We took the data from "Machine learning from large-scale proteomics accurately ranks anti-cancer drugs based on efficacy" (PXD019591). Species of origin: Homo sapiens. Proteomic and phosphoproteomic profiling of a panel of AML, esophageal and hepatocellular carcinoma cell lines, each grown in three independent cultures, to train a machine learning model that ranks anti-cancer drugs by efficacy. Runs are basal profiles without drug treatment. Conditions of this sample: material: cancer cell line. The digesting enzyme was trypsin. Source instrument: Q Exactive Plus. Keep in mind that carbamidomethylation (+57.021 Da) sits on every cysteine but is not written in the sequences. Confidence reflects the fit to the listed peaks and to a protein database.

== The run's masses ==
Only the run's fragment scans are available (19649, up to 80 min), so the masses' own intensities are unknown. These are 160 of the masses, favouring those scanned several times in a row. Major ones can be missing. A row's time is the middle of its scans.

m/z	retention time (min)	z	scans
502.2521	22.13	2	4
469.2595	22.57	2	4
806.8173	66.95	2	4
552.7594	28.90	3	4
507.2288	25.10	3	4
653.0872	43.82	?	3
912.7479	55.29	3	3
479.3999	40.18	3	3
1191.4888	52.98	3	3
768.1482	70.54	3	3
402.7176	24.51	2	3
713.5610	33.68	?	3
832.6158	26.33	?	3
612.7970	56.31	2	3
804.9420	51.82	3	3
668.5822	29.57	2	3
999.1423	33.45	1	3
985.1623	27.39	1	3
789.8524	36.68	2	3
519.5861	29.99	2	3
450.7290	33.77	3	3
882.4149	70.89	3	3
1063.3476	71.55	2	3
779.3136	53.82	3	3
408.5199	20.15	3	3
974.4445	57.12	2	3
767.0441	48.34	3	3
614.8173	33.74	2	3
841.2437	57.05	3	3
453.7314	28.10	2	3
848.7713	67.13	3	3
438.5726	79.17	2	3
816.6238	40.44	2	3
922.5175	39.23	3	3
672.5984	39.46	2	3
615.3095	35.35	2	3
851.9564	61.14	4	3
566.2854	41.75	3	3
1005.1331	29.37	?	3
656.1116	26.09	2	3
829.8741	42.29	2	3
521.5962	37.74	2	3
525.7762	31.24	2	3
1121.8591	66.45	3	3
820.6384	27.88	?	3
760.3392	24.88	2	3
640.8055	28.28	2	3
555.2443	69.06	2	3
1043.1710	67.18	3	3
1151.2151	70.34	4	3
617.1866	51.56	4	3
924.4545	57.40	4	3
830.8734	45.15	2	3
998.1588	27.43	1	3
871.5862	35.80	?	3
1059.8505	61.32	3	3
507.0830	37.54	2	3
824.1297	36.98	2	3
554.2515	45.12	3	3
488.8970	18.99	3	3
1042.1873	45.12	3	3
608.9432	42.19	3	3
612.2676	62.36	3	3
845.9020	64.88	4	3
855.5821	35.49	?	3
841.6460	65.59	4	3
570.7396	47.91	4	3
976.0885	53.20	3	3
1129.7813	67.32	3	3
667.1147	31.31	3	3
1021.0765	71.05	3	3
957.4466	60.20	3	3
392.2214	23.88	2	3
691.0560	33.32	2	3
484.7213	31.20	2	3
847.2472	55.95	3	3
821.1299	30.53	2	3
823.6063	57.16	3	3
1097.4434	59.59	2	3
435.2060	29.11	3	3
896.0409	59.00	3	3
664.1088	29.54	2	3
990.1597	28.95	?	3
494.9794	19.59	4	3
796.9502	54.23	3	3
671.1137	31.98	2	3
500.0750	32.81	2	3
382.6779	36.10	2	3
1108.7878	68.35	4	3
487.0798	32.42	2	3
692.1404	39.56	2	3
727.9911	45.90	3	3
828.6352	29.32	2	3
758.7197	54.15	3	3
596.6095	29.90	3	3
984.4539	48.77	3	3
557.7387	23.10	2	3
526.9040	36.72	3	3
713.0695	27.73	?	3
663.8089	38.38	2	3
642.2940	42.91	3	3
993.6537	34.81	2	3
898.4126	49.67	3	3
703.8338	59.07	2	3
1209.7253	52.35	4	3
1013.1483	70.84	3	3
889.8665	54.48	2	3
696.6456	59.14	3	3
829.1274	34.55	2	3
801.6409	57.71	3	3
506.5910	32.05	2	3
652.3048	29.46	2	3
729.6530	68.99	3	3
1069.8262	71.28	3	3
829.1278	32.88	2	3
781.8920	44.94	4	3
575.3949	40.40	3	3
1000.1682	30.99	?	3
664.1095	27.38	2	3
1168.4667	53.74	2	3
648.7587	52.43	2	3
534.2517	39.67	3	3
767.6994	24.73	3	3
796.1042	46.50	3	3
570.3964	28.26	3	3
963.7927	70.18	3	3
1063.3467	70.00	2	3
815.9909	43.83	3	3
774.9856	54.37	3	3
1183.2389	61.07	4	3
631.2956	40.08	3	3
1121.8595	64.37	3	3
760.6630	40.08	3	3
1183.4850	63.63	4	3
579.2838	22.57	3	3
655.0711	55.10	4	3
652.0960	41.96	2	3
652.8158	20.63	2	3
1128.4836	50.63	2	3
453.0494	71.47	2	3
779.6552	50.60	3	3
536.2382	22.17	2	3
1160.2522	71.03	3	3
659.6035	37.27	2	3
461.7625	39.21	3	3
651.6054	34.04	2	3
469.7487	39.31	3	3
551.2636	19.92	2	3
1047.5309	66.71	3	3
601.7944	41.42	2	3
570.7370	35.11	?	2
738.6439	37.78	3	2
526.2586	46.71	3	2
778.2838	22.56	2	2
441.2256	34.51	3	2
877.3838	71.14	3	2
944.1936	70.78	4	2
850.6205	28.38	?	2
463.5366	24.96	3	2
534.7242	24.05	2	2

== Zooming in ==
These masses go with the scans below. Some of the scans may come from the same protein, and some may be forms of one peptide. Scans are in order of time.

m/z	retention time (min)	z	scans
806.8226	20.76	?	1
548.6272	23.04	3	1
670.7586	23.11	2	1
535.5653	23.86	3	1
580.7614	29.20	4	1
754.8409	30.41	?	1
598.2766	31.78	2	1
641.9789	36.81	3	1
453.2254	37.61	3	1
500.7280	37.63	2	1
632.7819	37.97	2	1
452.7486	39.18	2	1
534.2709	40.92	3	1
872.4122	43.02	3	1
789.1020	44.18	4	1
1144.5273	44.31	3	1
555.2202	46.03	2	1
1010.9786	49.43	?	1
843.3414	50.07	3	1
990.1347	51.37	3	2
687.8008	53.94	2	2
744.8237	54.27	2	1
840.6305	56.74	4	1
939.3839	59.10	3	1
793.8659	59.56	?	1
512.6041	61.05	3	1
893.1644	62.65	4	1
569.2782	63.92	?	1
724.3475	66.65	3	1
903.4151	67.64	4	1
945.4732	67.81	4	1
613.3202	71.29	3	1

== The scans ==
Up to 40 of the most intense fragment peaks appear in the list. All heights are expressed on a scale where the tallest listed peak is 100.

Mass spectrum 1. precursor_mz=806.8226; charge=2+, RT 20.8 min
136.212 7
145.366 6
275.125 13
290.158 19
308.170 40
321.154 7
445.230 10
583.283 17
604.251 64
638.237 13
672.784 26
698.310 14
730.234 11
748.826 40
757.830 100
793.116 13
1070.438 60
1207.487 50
Peptide matches: {"IGHHS(ph)TSDDSSAYR": 0.45, "IGHHST(ph)SDDSSAYR": 0.25, "IGHHSTS(ph)DDSSAYR": 0.15}
Localization is not certain.
Marked peaks, assuming the first: 275.125 = internal HH; 290.158 = b3-H2O; 308.170 = b3; 321.154 = y2-NH3; 445.230 = b4; 583.283 = y5; 604.251 = y11-H3PO4++; 638.237 = b12++; 672.784 = y12-H3PO4++; 698.310 = y6; 757.830 = precursor-H3PO4++; 1070.438 = y10-H3PO4; 1207.487 = y11-H3PO4

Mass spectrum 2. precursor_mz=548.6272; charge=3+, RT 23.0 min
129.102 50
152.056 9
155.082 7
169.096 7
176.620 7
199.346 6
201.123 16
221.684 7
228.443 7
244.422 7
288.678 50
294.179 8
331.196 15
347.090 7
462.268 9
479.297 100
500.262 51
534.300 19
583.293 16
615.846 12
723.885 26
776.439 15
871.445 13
Peptide matches: {"KGPPVPPPPKHT(ph)PSK": 0.85}
Marked peaks: 129.102 = y1-H2O; 155.082 = internal GP; 169.096 = b2-NH3; 288.678 = b6++; 294.179 = internal PPV; 331.196 = y3; 462.268 = b5-NH3; 479.297 = b5; 534.300 = y10-H3PO4++; 583.293 = y10++; 776.439 = y7-H3PO4

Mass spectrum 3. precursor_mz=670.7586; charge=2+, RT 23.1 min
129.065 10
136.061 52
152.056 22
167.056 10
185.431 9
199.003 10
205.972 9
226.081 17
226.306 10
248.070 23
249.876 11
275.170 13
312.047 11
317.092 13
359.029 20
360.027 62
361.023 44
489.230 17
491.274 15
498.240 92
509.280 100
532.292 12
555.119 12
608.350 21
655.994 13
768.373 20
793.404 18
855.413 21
Peptide matches: {"SCS(ph)ASCVPHGAK": 0.98}
Marked peaks: 129.065 = internal GA; 248.070 = b2; 275.170 = y3; 317.092 = b3-H3PO4; 498.240 = y10-H3PO4++; 509.280 = y5; 555.119 = b5-H2O; 608.350 = y6; 768.373 = y7; 855.413 = y8

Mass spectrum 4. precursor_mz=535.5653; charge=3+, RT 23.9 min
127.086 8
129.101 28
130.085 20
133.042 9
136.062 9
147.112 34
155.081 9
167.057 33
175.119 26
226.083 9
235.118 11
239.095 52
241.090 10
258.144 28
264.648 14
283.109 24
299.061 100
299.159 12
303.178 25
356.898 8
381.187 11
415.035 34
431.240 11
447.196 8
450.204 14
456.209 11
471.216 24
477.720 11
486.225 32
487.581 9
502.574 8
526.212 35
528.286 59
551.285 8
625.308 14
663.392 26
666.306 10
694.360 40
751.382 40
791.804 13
Peptide matches: {"GPGGSQGSQGPS(ph)PQGAR": 0.99}
Marked peaks: 127.086 = a2; 155.081 = b2; 175.119 = y1; 264.648 = y5++; 299.159 = y6-H3PO4++; 303.178 = y3; 431.240 = y4; 528.286 = y5; 694.360 = y7-H3PO4; 751.382 = y8-H3PO4

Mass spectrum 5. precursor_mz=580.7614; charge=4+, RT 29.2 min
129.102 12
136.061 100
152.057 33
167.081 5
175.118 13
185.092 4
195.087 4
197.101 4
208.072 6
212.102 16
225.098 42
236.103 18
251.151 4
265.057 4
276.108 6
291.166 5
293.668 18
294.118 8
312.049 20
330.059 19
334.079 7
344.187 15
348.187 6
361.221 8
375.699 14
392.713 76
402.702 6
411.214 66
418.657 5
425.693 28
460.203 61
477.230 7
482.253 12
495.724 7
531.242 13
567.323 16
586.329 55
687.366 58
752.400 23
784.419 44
Peptide matches: {"SHS(ph)FSTHSGDKPSTPPIEGSGK": 0.30, "SHSFSTHS(ph)GDKPSTPPIEGSGK": 0.15, "SHSFS(ph)THSGDKPSTPPIEGSGK": 0.15, "SHSFSTHSGDKPST(ph)PPIEGSGK": 0.10}
Localization is not certain.
Marked peaks, assuming the first: 129.102 = y1-H2O; 197.101 = a2; 225.098 = b2; 291.166 = y3; 294.118 = b3-H3PO4; 344.187 = y7++; 348.187 = y4; 392.713 = y8++; 460.203 = y5-NH3; 477.230 = y5; 687.366 = y7; 784.419 = y8

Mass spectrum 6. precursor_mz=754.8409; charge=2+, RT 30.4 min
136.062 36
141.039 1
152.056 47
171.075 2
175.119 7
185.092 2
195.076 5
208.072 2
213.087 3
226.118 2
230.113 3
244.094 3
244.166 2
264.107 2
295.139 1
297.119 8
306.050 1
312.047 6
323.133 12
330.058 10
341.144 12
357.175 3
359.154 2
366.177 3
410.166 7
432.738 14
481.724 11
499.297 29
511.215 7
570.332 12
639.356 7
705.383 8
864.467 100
Peptide matches: {"ETQSTPQS(ph)APQVR": 0.98}
Marked peaks: 175.119 = y1; 213.087 = b2-H2O; 226.118 = internal PQ; 230.113 = internal TQ; 341.144 = b3-H2O; 359.154 = b3; 432.738 = y8-H3PO4++; 481.724 = y8++; 499.297 = y4; 570.332 = y5; 639.356 = y6-H3PO4; 864.467 = y8-H3PO4

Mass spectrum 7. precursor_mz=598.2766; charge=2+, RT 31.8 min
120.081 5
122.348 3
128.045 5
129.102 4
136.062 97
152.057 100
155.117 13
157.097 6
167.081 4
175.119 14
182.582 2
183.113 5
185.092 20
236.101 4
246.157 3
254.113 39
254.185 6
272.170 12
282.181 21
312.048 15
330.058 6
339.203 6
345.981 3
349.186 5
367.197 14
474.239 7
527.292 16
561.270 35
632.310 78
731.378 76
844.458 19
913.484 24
Peptide matches: {"SPS(ph)IVASNQGR": 0.95}
Marked peaks: 157.097 = a2; 167.081 = b2-H2O; 175.119 = y1; 185.092 = b2; 254.113 = b3-H3PO4; 367.197 = b4-H3PO4; 474.239 = y4; 561.270 = y5; 632.310 = y6; 731.378 = y7; 844.458 = y8; 913.484 = y9-H3PO4

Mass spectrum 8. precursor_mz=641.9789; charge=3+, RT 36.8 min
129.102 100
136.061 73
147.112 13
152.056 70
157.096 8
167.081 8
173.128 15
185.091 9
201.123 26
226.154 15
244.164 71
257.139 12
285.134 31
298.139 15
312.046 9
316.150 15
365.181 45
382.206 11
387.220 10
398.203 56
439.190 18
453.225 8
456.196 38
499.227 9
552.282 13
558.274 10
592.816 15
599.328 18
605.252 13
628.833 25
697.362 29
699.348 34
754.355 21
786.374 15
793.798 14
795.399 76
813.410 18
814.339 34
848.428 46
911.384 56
Peptide matches: {"ISDVHFSVKPSASASS(ph)PK": 0.75, "ISDVHFSVKPSAS(ph)ASSPK": 0.10, "ISDVHFSVKPSASAS(ph)SPK": 0.10}
Localization is not certain.
Marked peaks, assuming the first: 129.102 = y1-H2O; 147.112 = y1; 157.096 = y3-H3PO4++; 173.128 = a2; 201.123 = b2; 226.154 = y2-H2O; 244.164 = y2; 298.139 = b3-H2O; 316.150 = b3; 439.190 = internal SDVH; 456.196 = y9++; 499.227 = internal DVHF; 552.282 = b5; 699.348 = b6; 786.374 = b7; 813.410 = y9-H3PO4; 814.339 = y8; 911.384 = y9

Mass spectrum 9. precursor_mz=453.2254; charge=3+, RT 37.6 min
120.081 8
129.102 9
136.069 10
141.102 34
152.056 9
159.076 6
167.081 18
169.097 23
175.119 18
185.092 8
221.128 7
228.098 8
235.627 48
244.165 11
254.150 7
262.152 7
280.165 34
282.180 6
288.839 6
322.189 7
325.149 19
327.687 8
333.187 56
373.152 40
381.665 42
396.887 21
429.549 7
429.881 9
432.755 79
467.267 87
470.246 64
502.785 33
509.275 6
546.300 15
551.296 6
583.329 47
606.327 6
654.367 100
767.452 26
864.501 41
Peptide matches: {"APSAS(ph)PLALHASR": 0.99}
Marked peaks: 141.102 = a2; 159.076 = internal SA; 167.081 = internal PS-H2O; 169.097 = b2; 175.119 = y1; 185.092 = internal PS; 235.627 = y4++; 262.152 = y2; 282.180 = internal PLA; 322.189 = internal ALH; 327.687 = y6++; 333.187 = y3; 429.549 = y12+++; 429.881 = y12+++ 13C; 432.755 = y8++; 467.267 = y9-H3PO4++; 470.246 = y4; 502.785 = y10-H3PO4++; 546.300 = y11-H3PO4++; 583.329 = y5; 606.327 = b7-H3PO4; 654.367 = y6; 767.452 = y7; 864.501 = y8

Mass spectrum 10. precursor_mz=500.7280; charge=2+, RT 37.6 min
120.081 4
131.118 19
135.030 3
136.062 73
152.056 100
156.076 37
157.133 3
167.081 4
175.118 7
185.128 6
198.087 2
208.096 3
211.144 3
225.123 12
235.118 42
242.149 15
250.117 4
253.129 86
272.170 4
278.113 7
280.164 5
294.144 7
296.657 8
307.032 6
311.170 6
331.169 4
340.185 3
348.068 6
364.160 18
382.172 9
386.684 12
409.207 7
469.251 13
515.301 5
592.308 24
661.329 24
Peptide matches: {"LQS(ph)PLEPH": 0.99}
Marked peaks: 156.076 = y1; 211.144 = internal PL; 225.123 = b2-NH3; 235.118 = y2-H2O; 242.149 = b2; 253.129 = y2; 296.657 = y5++; 311.170 = b3-H3PO4; 331.169 = y6-H3PO4++; 340.185 = internal PLE; 364.160 = y3-H2O; 382.172 = y3; 592.308 = y5; 661.329 = y6-H3PO4

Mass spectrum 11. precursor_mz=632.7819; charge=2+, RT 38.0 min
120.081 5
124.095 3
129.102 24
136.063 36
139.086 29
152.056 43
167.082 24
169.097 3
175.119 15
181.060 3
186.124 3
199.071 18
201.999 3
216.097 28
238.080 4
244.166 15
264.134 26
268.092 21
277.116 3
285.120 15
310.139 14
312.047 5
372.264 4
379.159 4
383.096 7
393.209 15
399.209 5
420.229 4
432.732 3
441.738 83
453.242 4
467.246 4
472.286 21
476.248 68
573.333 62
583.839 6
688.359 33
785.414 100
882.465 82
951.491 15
Peptide matches: {"NTS(ph)PTPDPTVR": 0.90, "NTS(ph)PPTDPTVR": 0.10}
The peaks leave doubt about the order of one residue pair.
Marked peaks, assuming the first: 175.119 = y1; 199.071 = b2-NH3; 216.097 = b2; 285.120 = b3-H3PO4; 310.139 = internal PDP; 383.096 = b3; 393.209 = y7++; 432.732 = y8-H2O++; 441.738 = y8++; 472.286 = y4; 476.248 = y9-H3PO4++; 785.414 = y7; 882.465 = y8; 951.491 = y9-H3PO4

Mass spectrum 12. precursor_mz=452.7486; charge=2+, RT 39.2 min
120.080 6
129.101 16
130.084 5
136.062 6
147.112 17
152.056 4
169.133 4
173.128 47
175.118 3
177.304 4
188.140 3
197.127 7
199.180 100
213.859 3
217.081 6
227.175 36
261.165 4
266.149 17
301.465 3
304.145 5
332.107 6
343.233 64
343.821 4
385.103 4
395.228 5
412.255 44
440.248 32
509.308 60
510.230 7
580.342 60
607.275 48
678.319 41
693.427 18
Peptide matches: {"IIAPS(ph)PVK": 0.99}
Marked peaks: 129.101 = y1-H2O; 130.084 = y1-NH3; 147.112 = y1; 169.133 = internal PV-CO; 197.127 = internal PV; 199.180 = a2; 227.175 = b2; 304.145 = y5++; 343.233 = y3; 412.255 = y4-H3PO4; 509.308 = y5-H3PO4; 510.230 = y4; 580.342 = y6-H3PO4; 678.319 = y6; 693.427 = y7-H3PO4

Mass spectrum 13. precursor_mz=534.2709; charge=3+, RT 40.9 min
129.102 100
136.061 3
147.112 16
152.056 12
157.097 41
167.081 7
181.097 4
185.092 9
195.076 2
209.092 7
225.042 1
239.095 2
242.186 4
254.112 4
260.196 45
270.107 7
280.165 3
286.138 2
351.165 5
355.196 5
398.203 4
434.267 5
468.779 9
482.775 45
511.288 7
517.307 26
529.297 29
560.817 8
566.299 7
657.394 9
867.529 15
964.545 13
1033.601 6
Peptide matches: {"GVEPSPS(ph)PIKPGDIK": 0.99}
Marked peaks: 129.102 = a2; 147.112 = y1; 157.097 = b2; 167.081 = internal PS-H2O; 185.092 = internal PS; 242.186 = y2-H2O; 260.196 = y2; 270.107 = internal PGD; 286.138 = b3; 398.203 = internal KPGD; 434.267 = y8++; 468.779 = y9-H3PO4++; 511.288 = y5-H2O; 517.307 = y10-H3PO4++; 529.297 = y5; 560.817 = y11-H3PO4++; 566.299 = y10++; 657.394 = y6; 867.529 = y8; 1033.601 = y10-H3PO4

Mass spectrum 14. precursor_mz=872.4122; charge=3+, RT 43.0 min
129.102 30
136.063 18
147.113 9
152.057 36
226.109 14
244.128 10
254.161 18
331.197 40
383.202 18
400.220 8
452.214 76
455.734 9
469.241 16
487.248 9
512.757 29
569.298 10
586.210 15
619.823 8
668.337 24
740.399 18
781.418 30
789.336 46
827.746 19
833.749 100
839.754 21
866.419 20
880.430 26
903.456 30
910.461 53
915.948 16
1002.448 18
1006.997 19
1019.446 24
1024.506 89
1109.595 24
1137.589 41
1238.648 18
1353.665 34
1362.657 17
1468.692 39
Peptide matches: {"RPEPSTLENITDDKYATVSS(ph)PSK": 0.85, "RPEPSTLENITDDKYATVS(ph)SPSK": 0.05}
Localization is not certain.
Marked peaks, assuming the first: 129.102 = y1-H2O; 147.113 = y1; 244.128 = y5-H3PO4++; 254.161 = b2; 331.197 = y3; 383.202 = b3; 400.220 = y4-H3PO4; 455.734 = b8++; 487.248 = y5-H3PO4; 512.757 = b9++; 569.298 = b10++; 619.823 = b11++; 668.337 = b6; 781.418 = b7; 839.754 = precursor-H3PO4+++; 880.430 = b15++; 910.461 = b8; 915.948 = b16++; 1006.997 = b18-H2O++; 1019.446 = y9; 1024.506 = b9; 1109.595 = a10; 1137.589 = b10; 1238.648 = b11; 1353.665 = b12; 1468.692 = b13

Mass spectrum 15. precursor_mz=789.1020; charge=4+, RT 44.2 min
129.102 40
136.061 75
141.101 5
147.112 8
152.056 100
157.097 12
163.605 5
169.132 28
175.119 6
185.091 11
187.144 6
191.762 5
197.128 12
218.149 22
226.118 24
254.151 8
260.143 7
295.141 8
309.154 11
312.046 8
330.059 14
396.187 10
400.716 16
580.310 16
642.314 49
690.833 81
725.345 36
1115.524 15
Peptide matches: {"S(ph)PQTLAPVGEDAMKTPS(ph)PAAEDAREPEAK": 0.45, "SPQT(ph)LAPVGEDAMKTPS(ph)PAAEDAREPEAK": 0.25, "SPQTLAPVGEDAMKT(ph)PS(ph)PAAEDAREPEAK": 0.10}
Localization is not certain.
Marked peaks, assuming the first: 129.102 = y1-H2O; 147.112 = y1; 218.149 = y2; 295.141 = b3-H3PO4; 396.187 = y11+++; 400.716 = y7++; 580.310 = b6-H3PO4; 642.314 = y12++; 725.345 = y14-H3PO4++; 1115.524 = y10

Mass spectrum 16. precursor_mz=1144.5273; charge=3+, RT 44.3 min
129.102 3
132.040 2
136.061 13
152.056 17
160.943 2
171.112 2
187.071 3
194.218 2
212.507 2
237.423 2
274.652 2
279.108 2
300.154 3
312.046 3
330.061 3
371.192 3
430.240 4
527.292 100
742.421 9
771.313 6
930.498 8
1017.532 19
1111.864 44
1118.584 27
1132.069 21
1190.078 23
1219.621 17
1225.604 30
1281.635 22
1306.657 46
Peptide matches: {"LGEAS(ph)DSELADADKASVASEVSTTSSTSKPPTGR": 0.45, "LGEASDS(ph)ELADADKASVASEVSTTSSTSKPPTGR": 0.40}
Localization is not certain.
Marked peaks, assuming the first: 171.112 = b2; 187.071 = internal GE; 300.154 = b3; 371.192 = b4; 430.240 = y4; 527.292 = y5; 742.421 = y7; 771.313 = b8-H3PO4; 930.498 = y9; 1017.532 = y10; 1111.864 = precursor-H3PO4+++; 1118.584 = y11; 1190.078 = y24++; 1219.621 = y12; 1225.604 = y25++; 1306.657 = y13

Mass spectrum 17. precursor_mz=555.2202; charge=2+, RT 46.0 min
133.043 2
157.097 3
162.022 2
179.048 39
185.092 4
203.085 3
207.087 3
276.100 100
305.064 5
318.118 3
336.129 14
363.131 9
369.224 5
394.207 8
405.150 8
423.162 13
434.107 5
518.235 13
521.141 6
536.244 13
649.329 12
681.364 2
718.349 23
Peptide matches: {"S(ph)HESLLSPC": 0.99}
Marked peaks: 133.043 = immonium C(cam); 157.097 = internal SP-CO; 179.048 = y1; 185.092 = internal SP; 207.087 = b2-H3PO4; 276.100 = y2; 305.064 = b2; 336.129 = b3-H3PO4; 363.131 = y3; 423.162 = b4-H3PO4; 434.107 = b3; 521.141 = b4; 536.244 = b5-H3PO4; 649.329 = b6-H3PO4

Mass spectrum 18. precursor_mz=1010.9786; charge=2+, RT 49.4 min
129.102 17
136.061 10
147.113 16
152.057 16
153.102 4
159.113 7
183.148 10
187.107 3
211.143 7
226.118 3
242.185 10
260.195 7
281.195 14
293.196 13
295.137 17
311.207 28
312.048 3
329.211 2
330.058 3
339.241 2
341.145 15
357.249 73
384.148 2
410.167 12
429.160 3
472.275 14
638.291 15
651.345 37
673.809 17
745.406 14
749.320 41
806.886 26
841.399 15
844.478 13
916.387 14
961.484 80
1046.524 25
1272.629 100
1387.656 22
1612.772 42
Peptide matches: {"KLS(ph)PQDPSEDVSSVDPLK": 0.99}
Marked peaks: 129.102 = y1-H2O; 147.113 = y1; 159.113 = internal VS-CO; 183.148 = internal PL-CO; 187.107 = internal VS; 211.143 = internal PL; 226.118 = internal PQ; 242.185 = b2; 260.195 = y2; 311.207 = b3-H3PO4; 341.145 = internal PQD; 357.249 = y3; 429.160 = internal DPSE; 472.275 = y4; 651.345 = b6-H3PO4; 745.406 = y7; 749.320 = b6; 806.886 = y15++; 841.399 = y16-H3PO4++; 844.478 = y8; 916.387 = b8-NH3; 1272.629 = y12; 1387.656 = y13; 1612.772 = y15

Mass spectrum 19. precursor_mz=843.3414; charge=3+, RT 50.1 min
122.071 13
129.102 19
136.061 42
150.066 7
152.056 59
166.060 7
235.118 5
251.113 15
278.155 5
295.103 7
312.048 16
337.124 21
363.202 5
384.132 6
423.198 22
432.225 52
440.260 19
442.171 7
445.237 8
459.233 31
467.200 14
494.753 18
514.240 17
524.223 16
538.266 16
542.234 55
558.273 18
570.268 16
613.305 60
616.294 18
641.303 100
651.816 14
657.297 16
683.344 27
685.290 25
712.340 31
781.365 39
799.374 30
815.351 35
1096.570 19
Peptide matches: {"DGLHFLPHASSS(ph)AQSPCGS(ph)PGMK": 0.35, "DGLHFLPHASSSAQS(ph)PCGS(ph)PGMK": 0.30, "DGLHFLPHASS(ph)SAQSPCGS(ph)PGMK": 0.25, "DGLHFLPHAS(ph)SSAQSPCGS(ph)PGMK": 0.05}
Localization is not certain.
Marked peaks, assuming the first: 129.102 = y1-H2O; 278.155 = y2; 423.198 = b4; 432.225 = y4; 459.233 = b8++; 494.753 = b9++; 538.266 = b10++; 558.273 = y6-H3PO4; 570.268 = b5; 616.294 = b12-H3PO4++; 651.816 = b13-H3PO4++; 683.344 = b6; 815.351 = y8-H3PO4

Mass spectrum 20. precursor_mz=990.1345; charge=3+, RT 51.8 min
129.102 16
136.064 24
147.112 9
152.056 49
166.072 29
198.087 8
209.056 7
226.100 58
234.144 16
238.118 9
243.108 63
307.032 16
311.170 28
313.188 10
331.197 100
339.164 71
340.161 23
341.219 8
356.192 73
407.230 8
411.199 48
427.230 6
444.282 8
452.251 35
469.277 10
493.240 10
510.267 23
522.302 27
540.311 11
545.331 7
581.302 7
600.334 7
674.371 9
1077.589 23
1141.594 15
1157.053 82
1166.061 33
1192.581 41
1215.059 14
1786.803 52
Peptide matches: {"QNLLAPQNAVS(ph)SEETNDFKQETLPSK": 0.35, "QNLLAPQNAVSS(ph)EETNDFKQETLPSK": 0.30, "QNLLAPQNAVSSEET(ph)NDFKQETLPSK": 0.25}
Localization is not certain.
Marked peaks, assuming the first: 129.102 = y1-H2O; 147.112 = y1; 234.144 = y2; 243.108 = b2; 313.188 = y3-H2O; 331.197 = y3; 339.164 = b3-NH3; 340.161 = internal PQN; 341.219 = internal NLL; 356.192 = b3; 411.199 = internal APQN; 444.282 = y4; 452.251 = b4-NH3; 469.277 = b4; 510.267 = internal PQNAV; 522.302 = b5-H2O; 540.311 = b5; 545.331 = y5; 674.371 = y6; 1077.589 = y9; 1166.061 = y21-H3PO4++; 1215.059 = y21++

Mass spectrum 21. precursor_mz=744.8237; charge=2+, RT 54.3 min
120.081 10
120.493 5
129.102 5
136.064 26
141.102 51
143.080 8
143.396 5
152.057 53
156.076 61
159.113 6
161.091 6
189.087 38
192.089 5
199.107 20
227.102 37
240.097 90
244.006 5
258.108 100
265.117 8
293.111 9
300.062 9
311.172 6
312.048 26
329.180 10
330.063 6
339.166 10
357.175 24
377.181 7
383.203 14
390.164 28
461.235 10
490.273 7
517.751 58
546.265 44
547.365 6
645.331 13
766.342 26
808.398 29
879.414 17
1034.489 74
Peptide matches: {"TSS(ph)VPEYVYNLH": 0.85, "TS(ph)SVPEYVYNLH": 0.10}
Localization is not certain.
Marked peaks, assuming the first: 156.076 = y1; 161.091 = a2; 189.087 = b2; 199.107 = internal PE-CO; 227.102 = internal PE; 258.108 = b3-H3PO4; 265.117 = internal EY-CO; 293.111 = internal EY; 357.175 = b4-H3PO4; 377.181 = internal VYN; 383.203 = y3; 390.164 = internal PEY; 517.751 = y8++; 546.265 = y4; 645.331 = y5; 766.342 = internal PEYVYN; 808.398 = y6; 1034.489 = y8

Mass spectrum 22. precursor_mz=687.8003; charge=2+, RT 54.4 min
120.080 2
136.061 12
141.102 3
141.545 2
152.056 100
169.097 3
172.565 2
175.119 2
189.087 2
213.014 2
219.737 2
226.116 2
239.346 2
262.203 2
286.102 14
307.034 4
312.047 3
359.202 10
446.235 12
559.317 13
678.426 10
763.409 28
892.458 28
Peptide matches: {"SES(ph)VEGFLSPSR": 0.55, "S(ph)ESVEGFLSPSR": 0.45}
Localization is not certain.
Marked peaks, assuming the first: 120.080 = immonium F; 175.119 = y1; 189.087 = a2; 286.102 = b3-H3PO4; 359.202 = y3; 446.235 = y4; 559.317 = y5; 763.409 = y7; 892.458 = y8

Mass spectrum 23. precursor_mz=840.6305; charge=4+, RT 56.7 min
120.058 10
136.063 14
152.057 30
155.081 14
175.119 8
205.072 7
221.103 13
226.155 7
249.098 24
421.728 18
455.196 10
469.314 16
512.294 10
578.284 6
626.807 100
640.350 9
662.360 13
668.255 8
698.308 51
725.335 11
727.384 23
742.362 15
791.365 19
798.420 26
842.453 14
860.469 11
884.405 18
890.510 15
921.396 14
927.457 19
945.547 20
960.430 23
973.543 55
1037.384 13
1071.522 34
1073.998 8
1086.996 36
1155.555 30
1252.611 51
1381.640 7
Peptide matches: {"T(ph)PPRDLPTIPGVTS(ph)PSSDEPPMEASQSHLR": 0.75, "T(ph)PPRDLPTIPGVT(ph)SPSSDEPPMEASQSHLR": 0.10}
Localization is not certain.
Marked peaks, assuming the first: 155.081 = internal PG; 175.119 = y1; 455.196 = internal EPPM; 512.294 = y4; 578.284 = y10++; 626.807 = y11++; 640.350 = y5; 662.360 = b6-H3PO4; 727.384 = y6; 798.420 = y7; 860.469 = b8-H3PO4; 884.405 = y16++; 927.457 = y8; 973.543 = b9-H3PO4; 1071.522 = b9; 1155.555 = y10; 1252.611 = y11; 1381.640 = y12

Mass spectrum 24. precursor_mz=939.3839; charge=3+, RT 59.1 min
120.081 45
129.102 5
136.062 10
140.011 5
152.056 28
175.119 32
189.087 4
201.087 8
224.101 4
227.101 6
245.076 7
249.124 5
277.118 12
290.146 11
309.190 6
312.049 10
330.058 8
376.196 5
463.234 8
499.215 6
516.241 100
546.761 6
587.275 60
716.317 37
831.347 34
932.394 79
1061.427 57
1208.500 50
Peptide matches: {"GSS(ph)PGIQDTLEAEDGAFETDEAPEDR": 0.65, "GS(ph)SPGIQDTLEAEDGAFETDEAPEDR": 0.15, "GSSPGIQDT(ph)LEAEDGAFETDEAPEDR": 0.10}
Localization is not certain.
Marked peaks, assuming the first: 120.081 = immonium F; 175.119 = y1; 201.087 = internal EA; 227.101 = internal PE; 245.076 = internal ED; 249.124 = internal FE-CO; 277.118 = internal FE; 290.146 = y2; 499.215 = y4-NH3; 516.241 = y4; 587.275 = y5; 716.317 = y6; 831.347 = y7; 932.394 = y8; 1061.427 = y9; 1208.500 = y10

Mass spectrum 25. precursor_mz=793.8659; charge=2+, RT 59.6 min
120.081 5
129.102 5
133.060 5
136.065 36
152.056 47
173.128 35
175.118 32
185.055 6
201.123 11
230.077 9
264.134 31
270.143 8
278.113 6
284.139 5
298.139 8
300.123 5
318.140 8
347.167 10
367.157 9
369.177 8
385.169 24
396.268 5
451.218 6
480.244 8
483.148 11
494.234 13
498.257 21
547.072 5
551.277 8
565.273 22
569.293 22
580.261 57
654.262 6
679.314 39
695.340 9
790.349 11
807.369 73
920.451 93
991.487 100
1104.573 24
Peptide matches: {"TVS(ph)DLALQNAFGDR": 0.85, "T(ph)VSDLALQNAFGDR": 0.15}
Localization is not certain.
Marked peaks, assuming the first: 120.081 = immonium F; 173.128 = a2; 175.118 = y1; 201.123 = b2; 270.143 = b3-H3PO4; 347.167 = y3; 385.169 = b4-H3PO4; 483.148 = b4; 494.234 = y4; 498.257 = b5-H3PO4; 565.273 = y5; 569.293 = b6-H3PO4; 679.314 = y6; 790.349 = y7-NH3; 807.369 = y7; 920.451 = y8; 991.487 = y9; 1104.573 = y10

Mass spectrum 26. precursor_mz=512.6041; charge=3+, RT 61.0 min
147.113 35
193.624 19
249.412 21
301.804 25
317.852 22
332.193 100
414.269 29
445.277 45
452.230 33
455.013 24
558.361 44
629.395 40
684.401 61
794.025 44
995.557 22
Peptide matches: {"S(ph)PERPFLAILGGAK": 0.90}
Marked peaks: 147.113 = y1; 332.193 = y4; 445.277 = y5; 452.230 = b4-H3PO4; 558.361 = y6; 629.395 = y7

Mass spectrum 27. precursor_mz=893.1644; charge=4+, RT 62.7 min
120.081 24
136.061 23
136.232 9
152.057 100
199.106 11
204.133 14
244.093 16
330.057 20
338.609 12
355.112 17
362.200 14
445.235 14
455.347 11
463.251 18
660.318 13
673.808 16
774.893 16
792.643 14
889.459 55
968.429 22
Peptide matches: {"GISEDSHLESLQDVGQSAAPTFMIS(ph)PETVTGTGK": 0.30, "GISEDSHLES(ph)LQDVGQSAAPTFMISPETVTGTGK": 0.10, "GISEDSHLESLQDVGQS(ph)AAPTFMISPETVTGTGK": 0.10, "GISEDSHLESLQDVGQSAAPT(ph)FMISPETVTGTGK": 0.05}
Localization is not certain.
Marked peaks, assuming the first: 120.081 = immonium F; 204.133 = y2; 362.200 = y4; 445.235 = y9++; 463.251 = y5; 889.459 = y9; 968.429 = b9

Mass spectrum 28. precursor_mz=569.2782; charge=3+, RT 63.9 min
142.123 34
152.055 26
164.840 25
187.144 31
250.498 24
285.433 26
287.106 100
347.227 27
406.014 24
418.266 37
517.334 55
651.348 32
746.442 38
Peptide matches: {"LTGS(ph)QLS(ph)ITQVASIK": 0.35, "LT(ph)GS(ph)QLSITQVASIK": 0.30, "LT(ph)GSQLS(ph)ITQVASIK": 0.25}
Localization is not certain.
Marked peaks, assuming the first: 187.144 = a2; 347.227 = y3; 418.266 = y4; 517.334 = y5; 746.442 = y7

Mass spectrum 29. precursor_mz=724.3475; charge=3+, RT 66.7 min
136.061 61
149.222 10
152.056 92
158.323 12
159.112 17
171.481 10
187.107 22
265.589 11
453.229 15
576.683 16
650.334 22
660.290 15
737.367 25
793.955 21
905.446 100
Peptide matches: {"SVLCST(ph)PTINIPASPFMQK": 0.35, "SVLCS(ph)TPTINIPASPFMQK": 0.15, "SVLCSTPT(ph)INIPASPFMQK": 0.10}
Localization is not certain.
Marked peaks, assuming the first: 159.112 = a2; 187.107 = b2; 453.229 = y8++; 650.334 = y5; 737.367 = y6; 905.446 = y8

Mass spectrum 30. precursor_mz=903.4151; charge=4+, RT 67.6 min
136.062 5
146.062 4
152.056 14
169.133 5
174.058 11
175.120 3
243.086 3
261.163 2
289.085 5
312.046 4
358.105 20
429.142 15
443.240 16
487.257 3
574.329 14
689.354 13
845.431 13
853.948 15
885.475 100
Peptide matches: {"(ac)-MDS(ph)AGQDINLNSPNKGLLSDSMTDVPVDTGVAAR": 0.35, "(ac)-MDSAGQDINLNS(ph)PNKGLLSDSMTDVPVDTGVAAR": 0.15}
Localization is not certain.
Marked peaks, assuming the first: 146.062 = a1; 174.058 = b1; 175.120 = y1; 289.085 = b2; 358.105 = b3-H3PO4; 429.142 = b4-H3PO4; 443.240 = y9++; 574.329 = y6; 689.354 = y7; 885.475 = y9

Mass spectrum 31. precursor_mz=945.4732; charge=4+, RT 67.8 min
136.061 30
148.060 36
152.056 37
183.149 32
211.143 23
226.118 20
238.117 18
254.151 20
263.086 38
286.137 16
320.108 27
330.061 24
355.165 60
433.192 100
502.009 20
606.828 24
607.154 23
Peptide matches: {"LSAAPCIRPSSS(ph)PPTVAPASASLPQPILSNQGILGDE": 0.25, "LSAAPCIRPSSSPPTVAPASASLPQPILS(ph)NQGILGDE": 0.05, "LSAAPCIRPSSSPPTVAPASAS(ph)LPQPILSNQGILGDE": 0.05, "LSAAPCIRPSSSPPTVAPAS(ph)ASLPQPILSNQGILGDE": 0.05}
Localization is not certain.
Marked peaks, assuming the first: 148.060 = y1; 183.149 = internal LP-CO; 211.143 = internal LP; 226.118 = internal PQ; 254.151 = b3-H2O; 263.086 = y2; 320.108 = y3; 433.192 = y4

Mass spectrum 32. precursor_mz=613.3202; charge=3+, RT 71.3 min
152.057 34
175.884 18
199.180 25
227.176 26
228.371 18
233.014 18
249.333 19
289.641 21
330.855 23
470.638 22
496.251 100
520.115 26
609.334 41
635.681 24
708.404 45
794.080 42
Peptide matches: {"LLLDTS(ph)PPGGVVLSSFR": 0.80, "LLLDT(ph)SPPGGVVLSSFR": 0.10}
Localization is not certain.
Marked peaks, assuming the first: 199.180 = a2; 227.176 = b2; 496.251 = y4; 609.334 = y5; 708.404 = y6

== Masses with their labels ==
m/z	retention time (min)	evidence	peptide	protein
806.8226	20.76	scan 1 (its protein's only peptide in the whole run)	IGHHS(ph)TSDDSSAYR (site uncertain)	BCKDHA (rests on one peptide)
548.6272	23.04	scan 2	KGPPVPPPPKHT(ph)PSK	BIN1
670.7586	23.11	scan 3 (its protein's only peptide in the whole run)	SCS(ph)ASCVPHGAK	ABL1 (rests on one peptide)
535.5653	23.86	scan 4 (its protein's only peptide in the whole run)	GPGGSQGSQGPS(ph)PQGAR	NSMCE3 (rests on one peptide)
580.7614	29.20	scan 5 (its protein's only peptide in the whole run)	SHS(ph)FSTHSGDKPSTPPIEGSGK (only a guess)	NCKAP5, if the peptide is right (rests on one peptide)
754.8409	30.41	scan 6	ETQSTPQS(ph)APQVR	RASAL2
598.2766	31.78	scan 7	SPS(ph)IVASNQGR	AFAP1L1
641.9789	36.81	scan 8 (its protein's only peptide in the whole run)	ISDVHFSVKPSASASS(ph)PK (site uncertain)	CBX6 (rests on one peptide)
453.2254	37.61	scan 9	APSAS(ph)PLALHASR	MICALL1
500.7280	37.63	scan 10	LQS(ph)PLEPH	RGL2
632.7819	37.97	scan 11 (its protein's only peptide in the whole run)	NTS(ph)PTPDPTVR	ARMCX6 (rests on one peptide)
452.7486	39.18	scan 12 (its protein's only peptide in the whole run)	IIAPS(ph)PVK	EPB41L4A (rests on one peptide)
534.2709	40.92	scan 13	GVEPSPS(ph)PIKPGDIK	UFD1
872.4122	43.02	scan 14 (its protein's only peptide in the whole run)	RPEPSTLENITDDKYATVSS(ph)PSK (site uncertain)	OTUD4 (rests on one peptide)
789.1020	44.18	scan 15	S(ph)PQTLAPVGEDAMKTPS(ph)PAAEDAREPEAK (site uncertain)	SYMPK
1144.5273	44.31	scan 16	LGEAS(ph)DSELADADKASVASEVSTTSSTSKPPTGR (site uncertain)	CEP170
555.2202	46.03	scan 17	S(ph)HESLLSPC	RASAL2
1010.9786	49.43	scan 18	KLS(ph)PQDPSEDVSSVDPLK	HS1BP3
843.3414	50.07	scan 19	DGLHFLPHASSS(ph)AQSPCGS(ph)PGMK (site uncertain)	CCDC88A
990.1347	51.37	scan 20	QNLLAPQNAVS(ph)SEETNDFKQETLPSK (site uncertain)	SPP1
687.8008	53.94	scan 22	SES(ph)VEGFLSPSR (site uncertain)	CAMSAP2
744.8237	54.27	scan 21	TSS(ph)VPEYVYNLH (site uncertain)	PKP2
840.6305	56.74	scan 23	T(ph)PPRDLPTIPGVTS(ph)PSSDEPPMEASQSHLR (site uncertain)	EIF4EBP1
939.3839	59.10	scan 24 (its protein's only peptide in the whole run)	GSS(ph)PGIQDTLEAEDGAFETDEAPEDR (site uncertain)	WDR3 (rests on one peptide)
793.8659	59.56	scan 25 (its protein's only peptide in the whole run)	TVS(ph)DLALQNAFGDR (site uncertain)	PRICKLE2 (rests on one peptide)
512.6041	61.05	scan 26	S(ph)PERPFLAILGGAK	PGK1
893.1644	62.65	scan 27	GISEDSHLESLQDVGQSAAPTFMIS(ph)PETVTGTGK (only a guess)	MAP4, if the peptide is right
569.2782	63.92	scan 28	LTGS(ph)QLS(ph)ITQVASIK (site uncertain)	RASAL2
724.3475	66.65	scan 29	SVLCST(ph)PTINIPASPFMQK (only a guess)	PBK, if the peptide is right
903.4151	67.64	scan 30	(ac)-MDS(ph)AGQDINLNSPNKGLLSDSMTDVPVDTGVAAR (only a guess)	TPD52L2, if the peptide is right
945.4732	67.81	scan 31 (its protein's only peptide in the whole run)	LSAAPCIRPSSS(ph)PPTVAPASASLPQPILSNQGILGDE (only a guess)	NISCH, if the peptide is right (rests on one peptide)
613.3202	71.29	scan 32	LLLDTS(ph)PPGGVVLSSFR (site uncertain)	RGL2

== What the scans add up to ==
- Scans 6, 17 and 28: 3 peptides of Ras GTPase-activating protein nGAP (RASAL2, Q9UJF2). These scans cover residues 89-97, 733-747 and 751-763 of its 1139 residues.
- Scans 10 and 32: 2 peptides of Ral guanine nucleotide dissociation stimulator-like 2 (RGL2, O15211). These scans cover residues 8-24 and 407-414 of its 777 residues.